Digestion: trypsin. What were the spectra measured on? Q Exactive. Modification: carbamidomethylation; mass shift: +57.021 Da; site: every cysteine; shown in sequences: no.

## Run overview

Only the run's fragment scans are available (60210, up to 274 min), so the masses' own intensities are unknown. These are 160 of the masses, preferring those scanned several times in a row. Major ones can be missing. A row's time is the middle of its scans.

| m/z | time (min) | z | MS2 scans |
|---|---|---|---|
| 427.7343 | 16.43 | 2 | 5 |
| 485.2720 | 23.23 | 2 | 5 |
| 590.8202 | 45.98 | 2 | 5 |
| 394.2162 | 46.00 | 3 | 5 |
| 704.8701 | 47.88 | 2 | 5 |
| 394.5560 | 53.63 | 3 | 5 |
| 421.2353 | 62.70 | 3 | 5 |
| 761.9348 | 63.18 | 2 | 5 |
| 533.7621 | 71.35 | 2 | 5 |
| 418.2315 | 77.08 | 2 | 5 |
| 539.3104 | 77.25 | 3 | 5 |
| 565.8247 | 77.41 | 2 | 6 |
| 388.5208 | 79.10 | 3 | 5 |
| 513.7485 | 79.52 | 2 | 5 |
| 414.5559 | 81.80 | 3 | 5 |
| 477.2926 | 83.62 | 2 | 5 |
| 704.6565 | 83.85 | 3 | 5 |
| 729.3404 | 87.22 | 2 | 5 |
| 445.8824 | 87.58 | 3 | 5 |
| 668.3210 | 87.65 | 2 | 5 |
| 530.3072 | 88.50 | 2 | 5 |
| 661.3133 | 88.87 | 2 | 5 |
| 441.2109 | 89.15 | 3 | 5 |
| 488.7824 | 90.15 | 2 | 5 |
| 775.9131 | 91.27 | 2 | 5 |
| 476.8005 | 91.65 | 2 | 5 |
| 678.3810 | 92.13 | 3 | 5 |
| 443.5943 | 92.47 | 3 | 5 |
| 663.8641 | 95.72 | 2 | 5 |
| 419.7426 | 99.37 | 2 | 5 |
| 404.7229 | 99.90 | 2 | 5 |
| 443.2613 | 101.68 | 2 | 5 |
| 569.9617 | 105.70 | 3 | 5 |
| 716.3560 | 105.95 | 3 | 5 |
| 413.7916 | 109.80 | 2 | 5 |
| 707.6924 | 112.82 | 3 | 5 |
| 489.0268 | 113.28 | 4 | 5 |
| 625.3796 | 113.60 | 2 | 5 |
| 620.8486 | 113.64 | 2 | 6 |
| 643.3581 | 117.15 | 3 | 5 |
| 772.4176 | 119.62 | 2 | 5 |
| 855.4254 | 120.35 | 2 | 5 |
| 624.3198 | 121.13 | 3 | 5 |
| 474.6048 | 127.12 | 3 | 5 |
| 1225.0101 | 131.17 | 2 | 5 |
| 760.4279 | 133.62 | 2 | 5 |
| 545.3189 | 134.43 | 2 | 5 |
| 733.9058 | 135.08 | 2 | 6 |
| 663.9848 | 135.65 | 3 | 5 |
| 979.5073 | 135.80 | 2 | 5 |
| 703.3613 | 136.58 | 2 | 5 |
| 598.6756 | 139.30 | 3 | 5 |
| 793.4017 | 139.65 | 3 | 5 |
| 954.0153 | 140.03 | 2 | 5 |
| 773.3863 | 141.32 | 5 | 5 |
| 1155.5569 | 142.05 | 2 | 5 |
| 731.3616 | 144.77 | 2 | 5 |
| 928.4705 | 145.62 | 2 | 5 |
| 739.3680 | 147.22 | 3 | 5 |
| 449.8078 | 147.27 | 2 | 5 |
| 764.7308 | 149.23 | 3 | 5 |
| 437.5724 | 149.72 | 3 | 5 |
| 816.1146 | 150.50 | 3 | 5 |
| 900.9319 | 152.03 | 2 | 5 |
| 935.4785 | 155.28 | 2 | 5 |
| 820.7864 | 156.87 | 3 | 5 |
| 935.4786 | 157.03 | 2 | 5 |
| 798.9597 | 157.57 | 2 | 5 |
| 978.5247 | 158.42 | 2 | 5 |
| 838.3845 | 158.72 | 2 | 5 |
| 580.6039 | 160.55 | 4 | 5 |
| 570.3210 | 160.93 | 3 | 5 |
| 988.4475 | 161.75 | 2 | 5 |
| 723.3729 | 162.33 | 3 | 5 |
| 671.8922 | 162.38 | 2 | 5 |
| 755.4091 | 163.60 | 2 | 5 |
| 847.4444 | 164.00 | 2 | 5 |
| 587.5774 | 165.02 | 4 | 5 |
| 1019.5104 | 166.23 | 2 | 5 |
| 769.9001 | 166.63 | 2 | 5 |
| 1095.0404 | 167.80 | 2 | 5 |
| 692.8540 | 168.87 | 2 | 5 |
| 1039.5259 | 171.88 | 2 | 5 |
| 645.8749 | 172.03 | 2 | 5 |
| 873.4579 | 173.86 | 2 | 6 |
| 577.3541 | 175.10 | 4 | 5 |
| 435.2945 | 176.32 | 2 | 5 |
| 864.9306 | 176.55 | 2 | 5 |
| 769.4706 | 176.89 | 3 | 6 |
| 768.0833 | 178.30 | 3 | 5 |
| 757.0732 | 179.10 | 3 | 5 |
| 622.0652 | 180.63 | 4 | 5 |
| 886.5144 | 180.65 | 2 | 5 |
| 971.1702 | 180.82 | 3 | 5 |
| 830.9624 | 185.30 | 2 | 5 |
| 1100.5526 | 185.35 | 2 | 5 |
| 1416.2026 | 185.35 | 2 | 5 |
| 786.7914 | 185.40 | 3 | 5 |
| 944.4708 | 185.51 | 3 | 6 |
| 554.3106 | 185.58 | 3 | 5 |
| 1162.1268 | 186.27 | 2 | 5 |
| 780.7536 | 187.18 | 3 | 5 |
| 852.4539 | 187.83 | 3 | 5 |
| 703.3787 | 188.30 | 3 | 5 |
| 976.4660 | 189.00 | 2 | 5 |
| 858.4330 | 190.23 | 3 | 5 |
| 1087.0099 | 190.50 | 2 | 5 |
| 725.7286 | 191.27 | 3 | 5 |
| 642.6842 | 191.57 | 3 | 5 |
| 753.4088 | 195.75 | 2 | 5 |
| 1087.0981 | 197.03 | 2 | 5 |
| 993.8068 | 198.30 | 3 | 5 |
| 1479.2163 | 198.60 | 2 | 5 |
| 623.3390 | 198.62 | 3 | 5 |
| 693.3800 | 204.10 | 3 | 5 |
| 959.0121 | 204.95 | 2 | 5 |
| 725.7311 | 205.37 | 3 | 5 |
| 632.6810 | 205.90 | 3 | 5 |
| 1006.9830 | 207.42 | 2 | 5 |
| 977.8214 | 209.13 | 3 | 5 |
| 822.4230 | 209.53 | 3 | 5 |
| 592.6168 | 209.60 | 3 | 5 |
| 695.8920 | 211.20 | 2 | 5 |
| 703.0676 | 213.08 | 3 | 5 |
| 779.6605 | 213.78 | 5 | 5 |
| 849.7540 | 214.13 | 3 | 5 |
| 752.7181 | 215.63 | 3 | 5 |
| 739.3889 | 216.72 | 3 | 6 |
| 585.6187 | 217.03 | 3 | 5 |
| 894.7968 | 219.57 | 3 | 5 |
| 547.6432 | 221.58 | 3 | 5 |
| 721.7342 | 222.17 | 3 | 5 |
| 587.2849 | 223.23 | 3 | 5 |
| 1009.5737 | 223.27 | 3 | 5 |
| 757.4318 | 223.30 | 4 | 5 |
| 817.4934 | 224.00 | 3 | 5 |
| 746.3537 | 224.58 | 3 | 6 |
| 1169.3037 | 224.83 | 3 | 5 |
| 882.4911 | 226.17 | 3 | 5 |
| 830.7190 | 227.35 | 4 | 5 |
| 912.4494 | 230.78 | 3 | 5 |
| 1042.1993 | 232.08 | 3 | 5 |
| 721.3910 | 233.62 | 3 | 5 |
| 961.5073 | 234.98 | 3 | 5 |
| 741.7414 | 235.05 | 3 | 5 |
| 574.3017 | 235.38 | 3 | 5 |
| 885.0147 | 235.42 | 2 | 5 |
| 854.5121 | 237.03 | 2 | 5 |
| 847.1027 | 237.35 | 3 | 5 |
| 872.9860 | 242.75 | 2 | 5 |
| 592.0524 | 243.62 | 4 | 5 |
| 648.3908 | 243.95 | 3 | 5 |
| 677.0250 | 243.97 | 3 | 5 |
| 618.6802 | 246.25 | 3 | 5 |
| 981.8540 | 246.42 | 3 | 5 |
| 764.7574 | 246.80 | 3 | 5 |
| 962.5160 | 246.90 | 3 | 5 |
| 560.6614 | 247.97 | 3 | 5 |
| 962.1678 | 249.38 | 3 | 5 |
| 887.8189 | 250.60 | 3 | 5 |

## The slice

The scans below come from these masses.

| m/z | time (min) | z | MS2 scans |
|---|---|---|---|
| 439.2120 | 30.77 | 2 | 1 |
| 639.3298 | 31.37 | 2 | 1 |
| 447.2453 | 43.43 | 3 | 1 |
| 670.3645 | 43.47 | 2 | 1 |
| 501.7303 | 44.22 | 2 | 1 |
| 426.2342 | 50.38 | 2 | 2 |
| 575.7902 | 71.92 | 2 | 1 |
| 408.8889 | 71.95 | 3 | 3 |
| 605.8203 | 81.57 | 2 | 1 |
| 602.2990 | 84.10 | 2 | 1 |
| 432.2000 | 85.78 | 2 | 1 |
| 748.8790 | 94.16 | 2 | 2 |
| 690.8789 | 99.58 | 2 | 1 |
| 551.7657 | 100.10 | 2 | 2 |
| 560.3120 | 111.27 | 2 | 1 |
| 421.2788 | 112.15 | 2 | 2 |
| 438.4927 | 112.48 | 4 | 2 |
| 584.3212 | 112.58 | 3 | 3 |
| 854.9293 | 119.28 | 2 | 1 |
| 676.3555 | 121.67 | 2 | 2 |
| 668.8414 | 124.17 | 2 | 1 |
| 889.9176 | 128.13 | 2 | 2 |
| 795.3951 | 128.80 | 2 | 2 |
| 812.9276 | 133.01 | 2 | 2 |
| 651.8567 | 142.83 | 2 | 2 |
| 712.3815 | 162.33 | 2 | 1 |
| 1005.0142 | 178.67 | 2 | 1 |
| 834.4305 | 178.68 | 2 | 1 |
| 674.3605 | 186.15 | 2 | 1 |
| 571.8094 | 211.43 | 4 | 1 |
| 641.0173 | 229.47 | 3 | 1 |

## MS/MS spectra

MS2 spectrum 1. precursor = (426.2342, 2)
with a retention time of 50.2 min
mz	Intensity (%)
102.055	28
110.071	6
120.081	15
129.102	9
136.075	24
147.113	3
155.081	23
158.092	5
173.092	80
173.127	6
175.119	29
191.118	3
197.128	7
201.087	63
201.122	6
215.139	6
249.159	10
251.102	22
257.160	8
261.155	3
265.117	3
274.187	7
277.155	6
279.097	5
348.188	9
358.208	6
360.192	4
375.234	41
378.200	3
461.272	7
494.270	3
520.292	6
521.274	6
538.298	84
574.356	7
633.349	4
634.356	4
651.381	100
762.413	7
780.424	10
Interpretation: AELYTVR
Conf.: confident, 99%
Also possible: none found
Ion assignments:
mz,ion
175.119,y1
274.187,y2
375.234,y3
538.298,y4
651.381,y5
780.424,y6
201.087,b2
158.092,y1-NH3
257.160,y2-NH3
358.208,y3-NH3
520.292,y4-H2O
521.274,y4-NH3
634.356,y5-NH3
762.413,y6-H2O
173.092,a2
173.127,internal TV-CO
201.122,internal TV
249.159,internal LY-CO
265.117,internal YT
277.155,internal LY
360.192,internal LYT-H2O
378.200,internal LYT
102.055,imm(E)
136.075,imm(Y)

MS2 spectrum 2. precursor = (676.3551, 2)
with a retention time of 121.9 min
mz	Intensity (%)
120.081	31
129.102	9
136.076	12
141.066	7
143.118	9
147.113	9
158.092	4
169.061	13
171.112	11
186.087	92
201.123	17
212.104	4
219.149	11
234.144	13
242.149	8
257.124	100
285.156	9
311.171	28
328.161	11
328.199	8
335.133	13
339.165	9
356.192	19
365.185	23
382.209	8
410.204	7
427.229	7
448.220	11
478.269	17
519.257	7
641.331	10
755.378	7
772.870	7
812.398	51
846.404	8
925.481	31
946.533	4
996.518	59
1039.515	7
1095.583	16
Interpretation: ANAVAIGNYLMSK
Conf.: likely, 70%
Also possible: ANAVALGNYLMSK (unlikely, 30%)
Mass alone cannot separate the I and L versions.
Ion assignments for the first candidate:
mz,ion
147.113,y1
234.144,y2
365.185,y3
478.269,y4
641.331,y5
755.378,y6
812.398,y7
925.481,y8
996.518,y9
1095.583,y10
186.087,b2
257.124,b3
356.192,b4
427.229,b5
129.102,y1-H2O
169.061,b2-NH3
339.165,b4-NH3
410.204,b5-NH3
158.092,a2
328.199,a4
143.118,internal AV-CO
171.112,internal AV
242.149,internal AVA
285.156,internal NAV
335.133,internal GNY
448.220,internal IGNY
136.076,imm(Y)

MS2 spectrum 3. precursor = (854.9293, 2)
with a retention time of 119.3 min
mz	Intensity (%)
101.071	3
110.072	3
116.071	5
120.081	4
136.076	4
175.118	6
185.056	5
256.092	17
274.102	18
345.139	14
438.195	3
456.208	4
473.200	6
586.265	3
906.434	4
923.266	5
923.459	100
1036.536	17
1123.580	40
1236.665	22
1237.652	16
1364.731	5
Interpretation: DSAAQLSLPSTFGTASR
Conf.: probable, 90%
Also possible: none found
Ion assignments:
mz,ion
175.118,y1
923.459,y9
1036.536,y10
1123.580,y11
1236.665,y12
1364.731,y13
274.102,b3
345.139,b4
473.200,b5
906.434,y9-NH3
185.056,b2-H2O
256.092,b3-H2O
101.071,imm(Q)
120.081,imm(F)

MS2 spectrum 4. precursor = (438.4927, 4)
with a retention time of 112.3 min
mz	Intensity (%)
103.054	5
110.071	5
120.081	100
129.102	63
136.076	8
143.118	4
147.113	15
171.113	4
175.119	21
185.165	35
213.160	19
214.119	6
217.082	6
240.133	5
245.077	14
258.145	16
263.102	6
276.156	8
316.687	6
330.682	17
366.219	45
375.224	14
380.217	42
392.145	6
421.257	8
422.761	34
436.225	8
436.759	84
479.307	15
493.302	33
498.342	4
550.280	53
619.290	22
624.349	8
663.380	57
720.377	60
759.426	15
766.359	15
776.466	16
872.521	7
Interpretation: RRPYSVILFDEVEK
Conf.: confident, 99%
Also possible: none found
Ion assignments:
mz,ion
147.113,y1
276.156,y2
375.224,y3
619.290,y5
766.359,y6
330.682,b5^2
759.426,b6
380.217,b6^2
436.759,b7^2
493.302,b8^2
624.349,b10^2
129.102,y1-H2O
258.145,y2-H2O
185.165,internal VI-CO
213.160,internal VI
217.082,internal DE-CO
245.077,internal DE
263.102,internal FD
392.145,internal FDE
120.081,imm(F)
136.076,imm(Y)

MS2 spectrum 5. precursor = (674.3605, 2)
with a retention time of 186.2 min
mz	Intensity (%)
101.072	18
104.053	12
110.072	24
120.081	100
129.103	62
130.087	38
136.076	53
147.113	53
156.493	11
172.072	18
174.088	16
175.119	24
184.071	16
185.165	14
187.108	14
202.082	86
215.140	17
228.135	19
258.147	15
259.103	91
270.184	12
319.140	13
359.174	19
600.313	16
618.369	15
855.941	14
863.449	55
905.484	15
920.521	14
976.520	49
Interpretation: NSGLLNMLNLMK
Conf.: confident, 99%
Also possible: none found
Ion assignments:
mz,ion
147.113,y1
618.369,y5
863.449,y7
976.520,y8
202.082,b2
259.103,b3
129.103,y1-H2O
130.087,y1-NH3
184.071,b2-H2O
174.088,a2
228.135,internal LN
258.147,internal SGL
359.174,internal LNM
104.053,imm(M)

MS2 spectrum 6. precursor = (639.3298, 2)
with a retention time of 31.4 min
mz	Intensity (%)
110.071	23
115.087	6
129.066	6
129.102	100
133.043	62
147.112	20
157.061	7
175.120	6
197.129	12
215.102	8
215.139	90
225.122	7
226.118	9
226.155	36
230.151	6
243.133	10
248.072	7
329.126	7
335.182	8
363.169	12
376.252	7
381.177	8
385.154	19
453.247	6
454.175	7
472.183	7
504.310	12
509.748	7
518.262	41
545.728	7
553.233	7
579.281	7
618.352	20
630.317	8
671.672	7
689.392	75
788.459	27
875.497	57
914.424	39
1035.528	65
Interpretation: EICSVANGATKK
Conf.: confident, 99%
Also possible: none found
Ion assignments:
mz,ion
147.112,y1
376.252,y3
504.310,y5
618.352,y6
689.392,y7
788.459,y8
875.497,y9
1035.528,y10
518.262,y10^2
243.133,b2
129.102,y1-H2O
509.748,y10-NH3^2
225.122,b2-H2O
385.154,b3-H2O
472.183,b4-H2O
215.139,a2
630.317,precursor-H2O^2
129.066,internal GA
230.151,internal TK
133.043,imm(C(cam))

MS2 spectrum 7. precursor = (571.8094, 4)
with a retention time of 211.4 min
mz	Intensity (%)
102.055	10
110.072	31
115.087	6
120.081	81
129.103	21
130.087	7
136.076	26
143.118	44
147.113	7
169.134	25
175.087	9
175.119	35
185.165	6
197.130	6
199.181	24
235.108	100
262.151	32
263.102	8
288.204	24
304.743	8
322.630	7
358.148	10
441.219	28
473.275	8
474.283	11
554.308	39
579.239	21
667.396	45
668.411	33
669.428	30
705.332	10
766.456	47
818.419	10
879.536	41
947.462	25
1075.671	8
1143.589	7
Interpretation: DFTFVHGYIEPVLVILHER
Conf.: probable, 90%
Also possible: none found
Ion assignments:
mz,ion
175.119,y1
441.219,y3
554.308,y4
667.396,y5
766.456,y6
879.536,y7
1075.671,y9
263.102,b2
235.108,a2
169.134,internal PV-CO
197.130,internal PV
102.055,imm(E)
110.072,imm(H)
120.081,imm(F)
136.076,imm(Y)

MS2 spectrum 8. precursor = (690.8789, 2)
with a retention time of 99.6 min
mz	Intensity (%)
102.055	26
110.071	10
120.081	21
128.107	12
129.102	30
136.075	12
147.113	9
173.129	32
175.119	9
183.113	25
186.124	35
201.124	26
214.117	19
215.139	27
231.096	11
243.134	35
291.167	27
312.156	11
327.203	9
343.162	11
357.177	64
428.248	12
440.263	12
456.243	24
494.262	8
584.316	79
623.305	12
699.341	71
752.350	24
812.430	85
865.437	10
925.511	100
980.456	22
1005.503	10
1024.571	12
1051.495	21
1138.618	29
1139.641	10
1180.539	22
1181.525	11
Interpretation: LENVLLDGSPAPR
Conf.: confident, 99%
Also possible: none found
Ion assignments:
mz,ion
175.119,y1
440.263,y4
584.316,y6
699.341,y7
812.430,y8
925.511,y9
1024.571,y10
1138.618,y11
243.134,b2
357.177,b3
456.243,b4
215.139,a2
428.248,a4
186.124,internal NV-CO
214.117,internal NV
327.203,internal NVL
343.162,internal ENV
102.055,imm(E)

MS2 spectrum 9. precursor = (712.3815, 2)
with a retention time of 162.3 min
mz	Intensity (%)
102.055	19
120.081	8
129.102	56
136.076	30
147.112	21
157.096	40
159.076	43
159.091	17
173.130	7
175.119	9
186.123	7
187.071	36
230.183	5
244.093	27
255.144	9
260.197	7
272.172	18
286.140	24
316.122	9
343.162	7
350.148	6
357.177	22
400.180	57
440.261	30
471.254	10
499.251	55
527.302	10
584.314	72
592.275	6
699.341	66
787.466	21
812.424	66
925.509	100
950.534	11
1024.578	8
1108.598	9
Against scan 8, the neutral mass is about 43.01 Da heavier. Recurring here: scan 8's y1, y4, y6, y7, y8, y9 and y10. Shifted by that mass: that scan's b2 to 286.140, b3 to 400.180, b4 to 499.251.
Interpretation: (+43.01)-LENVLLDGSPAPR
Conf.: probable, 90%
Also possible: none found
Ion assignments:
mz,ion
175.119,y1
272.172,y2
440.261,y4
584.314,y6
699.341,y7
812.424,y8
925.509,y9
1024.578,y10
157.096,b1
286.140,b2
400.180,b3
499.251,b4
255.144,y2-NH3
129.102,a1
471.254,a4
244.093,internal EN
343.162,internal ENV
102.055,imm(E)

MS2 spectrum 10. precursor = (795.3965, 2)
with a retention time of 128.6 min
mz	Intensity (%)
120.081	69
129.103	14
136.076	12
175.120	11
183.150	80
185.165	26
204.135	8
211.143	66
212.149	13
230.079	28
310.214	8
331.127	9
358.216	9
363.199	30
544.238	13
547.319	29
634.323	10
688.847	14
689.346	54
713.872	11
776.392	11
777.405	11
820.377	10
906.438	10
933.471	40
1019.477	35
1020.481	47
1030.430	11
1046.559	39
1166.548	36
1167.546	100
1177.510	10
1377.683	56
Interpretation: NDTNVILADEMGLGK
Conf.: confident, 99%
Also possible: none found
Ion assignments:
mz,ion
204.135,y2
634.323,y6
820.377,y8
933.471,y9
1046.559,y10
230.079,b2
331.127,b3
544.238,b5
129.103,y1-H2O
Probably co-isolated: VIPIFNENDAISTR (2+), giving y1 175.120, b3 310.214, y3 363.199, y5 547.319, y7 776.392, y9 1019.477, y10 1166.548

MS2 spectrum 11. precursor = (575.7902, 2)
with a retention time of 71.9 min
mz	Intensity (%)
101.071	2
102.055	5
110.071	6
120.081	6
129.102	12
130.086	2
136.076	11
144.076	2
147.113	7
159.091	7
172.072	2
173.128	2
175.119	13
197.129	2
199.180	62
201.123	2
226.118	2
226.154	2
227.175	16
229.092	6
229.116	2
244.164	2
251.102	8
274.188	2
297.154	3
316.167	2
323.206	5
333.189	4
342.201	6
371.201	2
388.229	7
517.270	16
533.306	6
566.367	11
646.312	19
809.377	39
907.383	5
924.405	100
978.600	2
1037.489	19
Interpretation: LLDYEENVR
Conf.: confident, 99%
Also possible: none found
Ion assignments:
mz,ion
175.119,y1
274.188,y2
388.229,y3
517.270,y4
646.312,y5
809.377,y6
924.405,y7
1037.489,y8
227.175,b2
342.201,b3
371.201,y3-NH3
907.383,y7-NH3
199.180,a2
201.123,internal LD-CO
229.116,internal LD
102.055,imm(E)
136.076,imm(Y)

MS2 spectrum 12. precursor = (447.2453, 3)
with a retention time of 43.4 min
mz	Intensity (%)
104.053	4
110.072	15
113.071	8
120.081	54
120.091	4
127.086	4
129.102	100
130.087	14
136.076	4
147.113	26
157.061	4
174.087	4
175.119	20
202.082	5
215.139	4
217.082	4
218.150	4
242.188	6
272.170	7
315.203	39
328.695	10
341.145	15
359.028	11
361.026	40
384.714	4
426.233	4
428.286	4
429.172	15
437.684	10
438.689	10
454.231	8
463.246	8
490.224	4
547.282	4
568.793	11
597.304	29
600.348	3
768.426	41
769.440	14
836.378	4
Interpretation: NSELKPGGEIPAK
Conf.: confident, 99%
Also possible: none found
Ion assignments:
mz,ion
147.113,y1
218.150,y2
315.203,y3
428.286,y4
768.426,y8
384.714,y8^2
202.082,b2
129.102,y1-H2O
130.087,y1-NH3
174.087,a2
341.145,internal PGGE
454.231,internal PGGEI

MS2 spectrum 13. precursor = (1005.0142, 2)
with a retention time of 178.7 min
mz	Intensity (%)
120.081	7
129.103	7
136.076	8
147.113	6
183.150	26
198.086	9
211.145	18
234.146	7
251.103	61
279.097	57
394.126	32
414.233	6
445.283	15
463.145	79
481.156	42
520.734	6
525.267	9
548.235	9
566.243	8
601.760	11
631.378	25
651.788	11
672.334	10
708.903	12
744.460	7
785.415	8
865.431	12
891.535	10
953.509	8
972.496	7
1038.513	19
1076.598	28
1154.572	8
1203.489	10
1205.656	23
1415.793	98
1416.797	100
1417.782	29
Interpretation: DYDSIPIEGQFISVANLK
Conf.: confident, 99%
Also possible: none found
Ion assignments:
mz,ion
147.113,y1
445.283,y4
631.378,y6
744.460,y7
891.535,y8
1076.598,y10
1205.656,y11
1415.793,y13
279.097,b2
394.126,b3
481.156,b4
129.103,y1-H2O
463.145,b4-H2O
251.103,a2
183.150,internal IP-CO
211.145,internal IP
525.267,internal PIEGQ
672.334,internal PIEGQF
120.081,imm(F)
136.076,imm(Y)
1416.797,y13 iso1

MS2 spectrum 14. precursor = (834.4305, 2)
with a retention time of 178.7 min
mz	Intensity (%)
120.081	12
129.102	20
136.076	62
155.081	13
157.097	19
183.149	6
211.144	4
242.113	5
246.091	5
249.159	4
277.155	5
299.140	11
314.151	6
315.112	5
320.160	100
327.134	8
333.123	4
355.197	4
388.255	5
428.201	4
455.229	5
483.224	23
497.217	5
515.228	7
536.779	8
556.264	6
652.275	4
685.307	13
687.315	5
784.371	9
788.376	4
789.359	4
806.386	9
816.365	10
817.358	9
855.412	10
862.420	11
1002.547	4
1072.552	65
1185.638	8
Interpretation: (+43.01)-IYYLPLSEEEVAAK
Conf.: possible, 40%
Also possible: none found
Ion assignments:
mz,ion
388.255,y4
862.420,y8
1072.552,y10
536.779,y10^2
1185.638,y11
157.097,b1
320.160,b2
483.224,b3
129.102,a1
455.229,a3
183.149,internal LP-CO
211.144,internal LP
249.159,internal YL-CO
277.155,internal YL
299.140,internal YY-CO
327.134,internal YY
556.264,internal PLSEE
685.307,internal PLSEEE
136.076,imm(Y)

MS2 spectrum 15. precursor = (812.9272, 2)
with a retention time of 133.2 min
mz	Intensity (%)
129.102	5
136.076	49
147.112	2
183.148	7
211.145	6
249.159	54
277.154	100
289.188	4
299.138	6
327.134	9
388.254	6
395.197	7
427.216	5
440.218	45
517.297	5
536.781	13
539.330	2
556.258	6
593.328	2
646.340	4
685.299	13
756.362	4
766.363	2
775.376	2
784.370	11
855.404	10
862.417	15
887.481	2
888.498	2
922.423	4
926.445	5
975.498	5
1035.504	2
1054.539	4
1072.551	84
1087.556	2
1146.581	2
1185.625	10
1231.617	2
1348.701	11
Interpretation: IYYLPLSEEEVAAK
Conf.: confident, 99%
Also possible: none found
Ion assignments:
mz,ion
147.112,y1
289.188,y3
388.254,y4
517.297,y5
646.340,y6
775.376,y7
862.417,y8
975.498,y9
1072.551,y10
536.781,y10^2
1185.625,y11
593.328,y11^2
1348.701,y12
277.154,b2
440.218,b3
129.102,y1-H2O
1054.539,y10-H2O
249.159,a2
183.148,internal LP-CO
211.145,internal LP
299.138,internal YY-CO
327.134,internal YY
427.216,internal PLSE
556.258,internal PLSEE
685.299,internal PLSEEE
136.076,imm(Y)

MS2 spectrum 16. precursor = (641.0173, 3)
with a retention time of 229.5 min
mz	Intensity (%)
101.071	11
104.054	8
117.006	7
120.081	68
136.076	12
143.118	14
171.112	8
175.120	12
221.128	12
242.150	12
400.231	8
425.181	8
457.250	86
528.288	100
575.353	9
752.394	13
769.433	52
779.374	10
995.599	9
Interpretation: VASMLNYFLLQLAGPQR
Conf.: confident, 99%
Also possible: none found
Ion assignments:
mz,ion
175.120,y1
400.231,y3
457.250,y4
528.288,y5
769.433,y7
995.599,y9
171.112,b2
779.374,b7
752.394,y7-NH3
143.118,a2
242.150,internal LQ
425.181,internal NYF
101.071,imm(Q)
104.054,imm(M)
120.081,imm(F)
136.076,imm(Y)

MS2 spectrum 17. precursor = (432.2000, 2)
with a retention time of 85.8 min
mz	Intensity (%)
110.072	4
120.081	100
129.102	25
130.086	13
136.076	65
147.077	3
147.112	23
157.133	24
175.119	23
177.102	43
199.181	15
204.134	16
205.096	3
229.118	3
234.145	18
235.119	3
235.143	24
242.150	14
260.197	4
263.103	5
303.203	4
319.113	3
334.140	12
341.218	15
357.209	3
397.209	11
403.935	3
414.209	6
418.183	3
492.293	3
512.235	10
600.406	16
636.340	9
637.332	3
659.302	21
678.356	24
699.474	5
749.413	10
Interpretation: GFFDYSK
Conf.: confident, 98%
Also possible: none found
Ion assignments:
mz,ion
147.112,y1
234.145,y2
397.209,y3
512.235,y4
659.302,y5
205.096,b2
129.102,y1-H2O
130.086,y1-NH3
177.102,a2
263.103,internal FD
120.081,imm(F)
136.076,imm(Y)

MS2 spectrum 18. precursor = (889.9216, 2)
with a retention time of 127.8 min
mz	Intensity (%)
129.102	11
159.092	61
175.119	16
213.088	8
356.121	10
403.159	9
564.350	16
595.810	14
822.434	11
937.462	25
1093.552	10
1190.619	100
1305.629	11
Interpretation: SEWADPGVDAYSAAALR
Conf.: probable, 90%
Also possible: none found
Ion assignments:
mz,ion
175.119,y1
822.434,y8
937.462,y9
1093.552,y11
1190.619,y12
595.810,y12^2
1305.629,y13
403.159,b3
159.092,imm(W)

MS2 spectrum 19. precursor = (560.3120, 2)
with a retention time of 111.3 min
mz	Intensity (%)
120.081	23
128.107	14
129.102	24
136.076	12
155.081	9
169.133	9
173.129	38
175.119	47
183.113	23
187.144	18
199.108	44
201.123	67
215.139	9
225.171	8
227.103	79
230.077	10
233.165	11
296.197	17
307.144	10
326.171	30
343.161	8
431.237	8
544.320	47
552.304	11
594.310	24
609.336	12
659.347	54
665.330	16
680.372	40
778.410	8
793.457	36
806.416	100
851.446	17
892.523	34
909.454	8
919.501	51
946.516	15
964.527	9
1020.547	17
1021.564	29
Interpretation: VTIFDLQQR
Conf.: confident, 99%
Also possible: none found
Ion assignments:
mz,ion
175.119,y1
431.237,y3
544.320,y4
659.347,y5
806.416,y6
919.501,y7
1020.547,y8
201.123,b2
183.113,b2-H2O
296.197,b3-H2O
173.129,a2
187.144,internal TI-CO
215.139,internal TI
120.081,imm(F)

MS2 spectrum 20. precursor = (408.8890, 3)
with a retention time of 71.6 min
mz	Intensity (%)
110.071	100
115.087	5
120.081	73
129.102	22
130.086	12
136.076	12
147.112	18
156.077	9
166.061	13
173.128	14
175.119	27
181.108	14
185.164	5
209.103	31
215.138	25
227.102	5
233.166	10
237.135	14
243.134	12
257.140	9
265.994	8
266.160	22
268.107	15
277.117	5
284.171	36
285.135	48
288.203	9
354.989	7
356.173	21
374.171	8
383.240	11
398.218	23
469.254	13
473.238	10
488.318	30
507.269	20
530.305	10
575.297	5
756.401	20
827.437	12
Interpretation: LFHAPEFVHK
Conf.: confident, 99%
Also possible: none found
Ion assignments:
mz,ion
147.112,y1
284.171,y2
383.240,y3
530.305,y4
756.401,y6
827.437,y7
398.218,b3
469.254,b4
129.102,y1-H2O
130.086,y1-NH3
266.160,y2-H2O
257.140,y4-NH3^2
233.166,a2
181.108,internal HA-CO
209.103,internal HA
227.102,internal PE
237.135,internal VH
277.117,internal EF
285.135,internal FH
356.173,internal FHA
374.171,internal PEF
473.238,internal PEFV
110.071,imm(H)
120.081,imm(F)

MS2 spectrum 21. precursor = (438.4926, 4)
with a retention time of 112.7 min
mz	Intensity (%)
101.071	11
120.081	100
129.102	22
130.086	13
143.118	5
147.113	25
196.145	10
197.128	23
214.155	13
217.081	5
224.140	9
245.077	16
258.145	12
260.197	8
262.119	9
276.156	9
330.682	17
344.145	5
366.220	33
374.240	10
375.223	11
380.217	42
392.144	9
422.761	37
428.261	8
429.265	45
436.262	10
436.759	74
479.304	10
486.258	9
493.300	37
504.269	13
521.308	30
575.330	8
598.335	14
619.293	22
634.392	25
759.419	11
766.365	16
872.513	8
The same precursor as scan 4 and at about the same time. Shared peaks include scan 4's b6^2, b7^2, b8^2, y1, y2, y3, y5 and y6.
Interpretation: RRPYSVILFDEVEK
Conf.: confident, 99%
Also possible: none found
Ion assignments:
mz,ion
147.113,y1
276.156,y2
375.223,y3
504.269,y4
619.293,y5
766.365,y6
330.682,b5^2
759.419,b6
380.217,b6^2
872.513,b7
436.759,b7^2
493.300,b8^2
129.102,y1-H2O
130.086,y1-NH3
258.145,y2-H2O
486.258,y4-H2O
217.081,internal DE-CO
245.077,internal DE
344.145,internal DEV
392.144,internal FDE
120.081,imm(F)

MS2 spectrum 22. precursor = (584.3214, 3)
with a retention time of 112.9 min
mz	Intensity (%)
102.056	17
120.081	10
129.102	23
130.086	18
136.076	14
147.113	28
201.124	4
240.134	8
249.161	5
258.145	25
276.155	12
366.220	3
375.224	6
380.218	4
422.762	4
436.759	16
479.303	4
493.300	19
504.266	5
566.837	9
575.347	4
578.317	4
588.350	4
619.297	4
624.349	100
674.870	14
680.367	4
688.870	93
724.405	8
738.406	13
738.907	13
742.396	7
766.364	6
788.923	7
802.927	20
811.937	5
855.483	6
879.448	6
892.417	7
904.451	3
The same neutral mass as scan 4, at another charge. The peaks in common include scan 4's b7^2, b8^2, b10^2, y1, y2, y3, y5 and y6.
Interpretation: RRPYSVILFDEVEK
Conf.: confident, 99%
Also possible: none found
Ion assignments:
mz,ion
147.113,y1
276.155,y2
375.224,y3
504.266,y4
619.297,y5
766.364,y6
879.448,y7
380.218,b6^2
436.759,b7^2
493.300,b8^2
566.837,b9^2
624.349,b10^2
688.870,b11^2
738.406,b12^2
802.927,b13^2
129.102,y1-H2O
130.086,y1-NH3
258.145,y2-H2O
788.923,y13-H2O^2
742.396,b6-NH3
855.483,b7-NH3
578.317,precursor-H2O^3
102.056,imm(E)
120.081,imm(F)
136.076,imm(Y)
738.907,b12^2 iso1

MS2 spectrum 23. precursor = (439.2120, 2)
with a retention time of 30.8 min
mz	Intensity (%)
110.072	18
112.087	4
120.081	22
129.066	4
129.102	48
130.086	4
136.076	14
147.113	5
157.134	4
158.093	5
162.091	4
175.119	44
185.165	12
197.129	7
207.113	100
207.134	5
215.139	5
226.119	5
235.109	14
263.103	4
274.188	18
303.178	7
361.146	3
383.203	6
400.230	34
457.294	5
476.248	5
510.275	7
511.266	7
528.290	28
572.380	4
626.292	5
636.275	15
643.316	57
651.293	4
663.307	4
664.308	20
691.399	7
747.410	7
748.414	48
Interpretation: SFDQPQR
Conf.: confident, 99%
Also possible: none found
Ion assignments:
mz,ion
175.119,y1
303.178,y2
400.230,y3
528.290,y4
643.316,y5
235.109,b2
158.093,y1-NH3
383.203,y3-NH3
511.266,y4-NH3
626.292,y5-NH3
207.113,a2
226.119,internal QP
263.103,internal FD
112.087,imm(R-NH3)
120.081,imm(F)

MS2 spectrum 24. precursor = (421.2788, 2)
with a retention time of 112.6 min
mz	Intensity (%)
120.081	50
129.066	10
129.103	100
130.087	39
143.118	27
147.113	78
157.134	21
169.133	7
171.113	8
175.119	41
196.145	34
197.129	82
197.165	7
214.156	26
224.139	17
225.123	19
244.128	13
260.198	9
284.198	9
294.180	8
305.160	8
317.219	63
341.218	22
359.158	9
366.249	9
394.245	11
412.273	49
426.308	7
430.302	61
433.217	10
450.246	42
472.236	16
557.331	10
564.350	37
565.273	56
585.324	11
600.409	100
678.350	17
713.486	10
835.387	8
Interpretation: QLGLLGLK
Conf.: confident, 98%
Also possible: none found
Ion assignments:
mz,ion
147.113,y1
260.198,y2
317.219,y3
430.302,y4
600.409,y6
713.486,y7
129.103,y1-H2O
130.087,y1-NH3
224.139,b2-H2O
225.123,b2-NH3
394.245,b4-H2O
564.350,b6-H2O
214.156,a2
412.273,precursor-H2O^2
143.118,internal LG-CO
171.113,internal LG
284.198,internal LGL
341.218,internal GLLG

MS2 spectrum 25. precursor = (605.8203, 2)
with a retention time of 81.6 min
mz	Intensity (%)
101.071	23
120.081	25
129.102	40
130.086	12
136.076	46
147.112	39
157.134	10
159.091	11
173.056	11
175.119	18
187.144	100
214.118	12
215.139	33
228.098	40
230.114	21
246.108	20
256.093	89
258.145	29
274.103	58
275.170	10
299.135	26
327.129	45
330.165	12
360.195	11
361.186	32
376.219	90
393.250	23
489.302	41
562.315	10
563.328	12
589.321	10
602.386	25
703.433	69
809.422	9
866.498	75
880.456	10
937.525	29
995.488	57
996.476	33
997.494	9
Interpretation: DGTAYTLITQK
Conf.: confident, 99%
Also possible: none found
Ion assignments:
mz,ion
147.112,y1
275.170,y2
376.219,y3
489.302,y4
602.386,y5
703.433,y6
866.498,y7
937.525,y8
173.056,b2
274.103,b3
129.102,y1-H2O
130.086,y1-NH3
258.145,y2-NH3
256.093,b3-H2O
327.129,b4-H2O
246.108,a3
187.144,internal TL-CO
215.139,internal TL
230.114,internal TQ
101.071,imm(Q)
136.076,imm(Y)

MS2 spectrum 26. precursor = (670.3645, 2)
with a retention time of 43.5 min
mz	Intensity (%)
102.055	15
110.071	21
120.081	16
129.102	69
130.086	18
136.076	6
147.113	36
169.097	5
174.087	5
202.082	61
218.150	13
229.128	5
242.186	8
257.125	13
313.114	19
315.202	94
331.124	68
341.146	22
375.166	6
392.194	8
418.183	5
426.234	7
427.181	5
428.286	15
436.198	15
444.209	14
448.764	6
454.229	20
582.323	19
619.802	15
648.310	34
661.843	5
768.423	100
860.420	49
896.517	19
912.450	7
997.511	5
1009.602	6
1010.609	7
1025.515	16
Same neutral mass as scan 12, in a different charge state and at about the same time. Shared peaks include scan 12's b2, y1, y2, y3, y4 and y8.
Interpretation: NSELKPGGEIPAK
Conf.: confident, 99%
Also possible: none found
Ion assignments:
mz,ion
147.113,y1
218.150,y2
315.202,y3
428.286,y4
768.423,y8
896.517,y9
448.764,y9^2
1009.602,y10
202.082,b2
331.124,b3
444.209,b4
1025.515,b10
129.102,y1-H2O
130.086,y1-NH3
313.114,b3-H2O
427.181,b4-NH3
174.087,a2
661.843,precursor-NH3^2
169.097,internal PA
242.186,internal LK
341.146,internal PGGE
454.229,internal PGGEI
102.055,imm(E)
1010.609,y10 iso1

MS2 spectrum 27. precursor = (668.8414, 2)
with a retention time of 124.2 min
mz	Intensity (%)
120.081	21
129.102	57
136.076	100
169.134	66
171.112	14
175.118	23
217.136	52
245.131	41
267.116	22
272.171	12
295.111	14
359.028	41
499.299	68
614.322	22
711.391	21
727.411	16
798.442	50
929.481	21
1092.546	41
Interpretation: LMYMAIDGVAPR
Conf.: confident, 99%
Also possible: none found
Ion assignments:
mz,ion
175.118,y1
272.171,y2
499.299,y5
614.322,y6
727.411,y7
798.442,y8
929.481,y9
1092.546,y10
245.131,b2
217.136,a2
171.112,internal VA
267.116,internal MY-CO
295.111,internal MY
136.076,imm(Y)

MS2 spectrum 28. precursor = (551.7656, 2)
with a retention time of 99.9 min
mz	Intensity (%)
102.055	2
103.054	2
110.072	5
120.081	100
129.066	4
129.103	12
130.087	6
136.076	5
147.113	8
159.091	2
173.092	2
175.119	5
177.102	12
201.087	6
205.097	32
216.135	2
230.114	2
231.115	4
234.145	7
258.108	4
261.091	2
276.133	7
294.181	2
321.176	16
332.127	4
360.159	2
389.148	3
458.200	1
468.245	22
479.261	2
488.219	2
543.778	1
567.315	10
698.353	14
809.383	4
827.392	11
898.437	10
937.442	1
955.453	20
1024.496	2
Interpretation: FGAEMVFSSK
Conf.: confident, 99%
Also possible: none found
Ion assignments:
mz,ion
147.113,y1
234.145,y2
321.176,y3
468.245,y4
567.315,y5
698.353,y6
827.392,y7
898.437,y8
955.453,y9
205.097,b2
276.133,b3
129.103,y1-H2O
130.087,y1-NH3
216.135,y2-H2O
809.383,y7-H2O
937.442,y9-H2O
177.102,a2
129.066,internal GA
173.092,internal AE-CO
201.087,internal AE
231.115,internal MV
258.108,internal GAE
261.091,internal EM
332.127,internal AEM
360.159,internal EMV
389.148,internal GAEM
102.055,imm(E)
120.081,imm(F)

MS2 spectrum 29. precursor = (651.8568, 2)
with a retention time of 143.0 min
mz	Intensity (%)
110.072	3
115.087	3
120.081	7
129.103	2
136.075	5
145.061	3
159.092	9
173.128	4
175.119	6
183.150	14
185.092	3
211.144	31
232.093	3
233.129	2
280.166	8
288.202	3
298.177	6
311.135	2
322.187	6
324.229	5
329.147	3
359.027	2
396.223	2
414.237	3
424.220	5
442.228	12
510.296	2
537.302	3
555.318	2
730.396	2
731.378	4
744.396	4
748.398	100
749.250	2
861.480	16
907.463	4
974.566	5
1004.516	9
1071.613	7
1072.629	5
Interpretation: SGSPLIPLSEFR
Conf.: confident, 99%
Also possible: none found
Ion assignments:
mz,ion
175.119,y1
322.187,y2
748.398,y6
861.480,y7
974.566,y8
1071.613,y9
145.061,b2
232.093,b3
329.147,b4
442.228,b5
555.318,b6
730.396,y6-H2O
731.378,y6-NH3
311.135,b4-H2O
424.220,b5-H2O
537.302,b6-H2O
414.237,a5
183.150,internal PL-CO
185.092,internal SP
211.144,internal PL
280.166,internal SPL-H2O
298.177,internal SPL
324.229,internal PLI
120.081,imm(F)

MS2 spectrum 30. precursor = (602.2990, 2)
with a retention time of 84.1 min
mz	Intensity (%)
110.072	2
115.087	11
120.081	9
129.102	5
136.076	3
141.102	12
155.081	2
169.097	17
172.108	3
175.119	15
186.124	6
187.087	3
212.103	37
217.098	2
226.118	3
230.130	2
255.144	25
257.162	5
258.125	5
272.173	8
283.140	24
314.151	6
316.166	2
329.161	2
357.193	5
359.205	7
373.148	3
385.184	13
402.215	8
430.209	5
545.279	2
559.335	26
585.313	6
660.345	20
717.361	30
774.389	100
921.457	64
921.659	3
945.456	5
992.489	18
Interpretation: GGPAFGGPGFSPR
Conf.: confident, 99%
Also possible: none found
Ion assignments:
mz,ion
175.119,y1
272.173,y2
359.205,y3
660.345,y6
717.361,y7
774.389,y8
921.457,y9
992.489,y10
545.279,y11^2
212.103,b3
283.140,b4
430.209,b5
255.144,y2-NH3
402.215,a5
141.102,internal PA-CO
155.081,internal GP
169.097,internal PA
226.118,internal GPA
316.166,internal PAF
120.081,imm(F)

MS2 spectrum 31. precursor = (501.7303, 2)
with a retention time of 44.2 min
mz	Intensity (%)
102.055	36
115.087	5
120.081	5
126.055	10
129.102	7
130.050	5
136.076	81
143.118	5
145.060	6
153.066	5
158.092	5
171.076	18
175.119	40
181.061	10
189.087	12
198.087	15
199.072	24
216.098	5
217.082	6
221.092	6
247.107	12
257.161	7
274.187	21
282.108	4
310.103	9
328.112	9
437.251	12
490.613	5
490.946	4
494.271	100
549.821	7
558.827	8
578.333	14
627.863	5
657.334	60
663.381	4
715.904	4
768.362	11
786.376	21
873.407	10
Interpretation: ESEYGYVR
Conf.: confident, 99%
Also possible: none found
Ion assignments:
mz,ion
175.119,y1
274.187,y2
437.251,y3
494.271,y4
657.334,y5
786.376,y6
873.407,y7
217.082,b2
158.092,y1-NH3
257.161,y2-NH3
768.362,y6-H2O
199.072,b2-H2O
328.112,b3-H2O
102.055,a1
189.087,a2
221.092,internal YG
136.076,imm(Y)

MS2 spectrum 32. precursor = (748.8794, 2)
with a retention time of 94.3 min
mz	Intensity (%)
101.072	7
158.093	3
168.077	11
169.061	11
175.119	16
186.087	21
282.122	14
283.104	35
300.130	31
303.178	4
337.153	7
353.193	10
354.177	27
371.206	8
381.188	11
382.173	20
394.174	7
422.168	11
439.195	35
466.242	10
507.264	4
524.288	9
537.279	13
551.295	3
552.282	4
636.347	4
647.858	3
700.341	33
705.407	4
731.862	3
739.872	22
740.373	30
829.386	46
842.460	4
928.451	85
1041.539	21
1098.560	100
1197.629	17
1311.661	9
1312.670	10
Interpretation: QGNVGIVEYAYQR
Conf.: confident, 99%
Also possible: none found
Ion assignments:
mz,ion
175.119,y1
303.178,y2
466.242,y3
537.279,y4
700.341,y5
829.386,y6
928.451,y7
1041.539,y8
1098.560,y9
1197.629,y10
1311.661,y11
186.087,b2
300.130,b3
168.077,b2-H2O
169.061,b2-NH3
282.122,b3-H2O
283.104,b3-NH3
381.188,b4-H2O
382.173,b4-NH3
439.195,b5-NH3
551.295,b6-H2O
552.282,b6-NH3
101.072,a1
158.093,a2
739.872,precursor-H2O^2
740.373,precursor-H2O^2 iso1
1312.670,y11 iso1

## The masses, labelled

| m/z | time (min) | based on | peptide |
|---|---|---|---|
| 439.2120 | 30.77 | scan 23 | SFDQPQR |
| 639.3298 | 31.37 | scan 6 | EICSVANGATKK |
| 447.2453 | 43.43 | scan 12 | NSELKPGGEIPAK |
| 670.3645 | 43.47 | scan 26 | NSELKPGGEIPAK |
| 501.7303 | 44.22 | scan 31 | ESEYGYVR |
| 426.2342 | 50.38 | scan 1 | AELYTVR |
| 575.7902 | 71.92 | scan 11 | LLDYEENVR |
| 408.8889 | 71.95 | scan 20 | LFHAPEFVHK |
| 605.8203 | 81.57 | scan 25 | DGTAYTLITQK |
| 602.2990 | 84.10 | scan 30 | GGPAFGGPGFSPR |
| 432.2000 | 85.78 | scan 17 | GFFDYSK |
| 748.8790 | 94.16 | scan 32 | QGNVGIVEYAYQR |
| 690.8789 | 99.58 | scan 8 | LENVLLDGSPAPR |
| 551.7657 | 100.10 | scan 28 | FGAEMVFSSK |
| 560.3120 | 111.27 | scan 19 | VTIFDLQQR |
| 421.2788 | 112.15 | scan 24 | QLGLLGLK |
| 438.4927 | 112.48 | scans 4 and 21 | RRPYSVILFDEVEK |
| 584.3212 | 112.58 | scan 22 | RRPYSVILFDEVEK |
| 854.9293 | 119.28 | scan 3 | DSAAQLSLPSTFGTASR |
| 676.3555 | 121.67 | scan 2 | ANAVAIGNYLMSK (I or L uncertain) |
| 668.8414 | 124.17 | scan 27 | LMYMAIDGVAPR |
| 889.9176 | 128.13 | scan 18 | SEWADPGVDAYSAAALR |
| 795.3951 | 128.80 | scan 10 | NDTNVILADEMGLGK |
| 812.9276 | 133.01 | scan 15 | IYYLPLSEEEVAAK |
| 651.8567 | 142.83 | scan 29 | SGSPLIPLSEFR |
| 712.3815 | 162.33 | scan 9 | (+43.01)-LENVLLDGSPAPR |
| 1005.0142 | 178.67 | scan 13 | DYDSIPIEGQFISVANLK |
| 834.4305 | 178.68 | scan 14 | (+43.01)-IYYLPLSEEEVAAK (only a guess) |
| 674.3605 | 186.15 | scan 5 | NSGLLNMLNLMK |
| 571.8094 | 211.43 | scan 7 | DFTFVHGYIEPVLVILHER |
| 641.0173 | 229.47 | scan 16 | VASMLNYFLLQLAGPQR |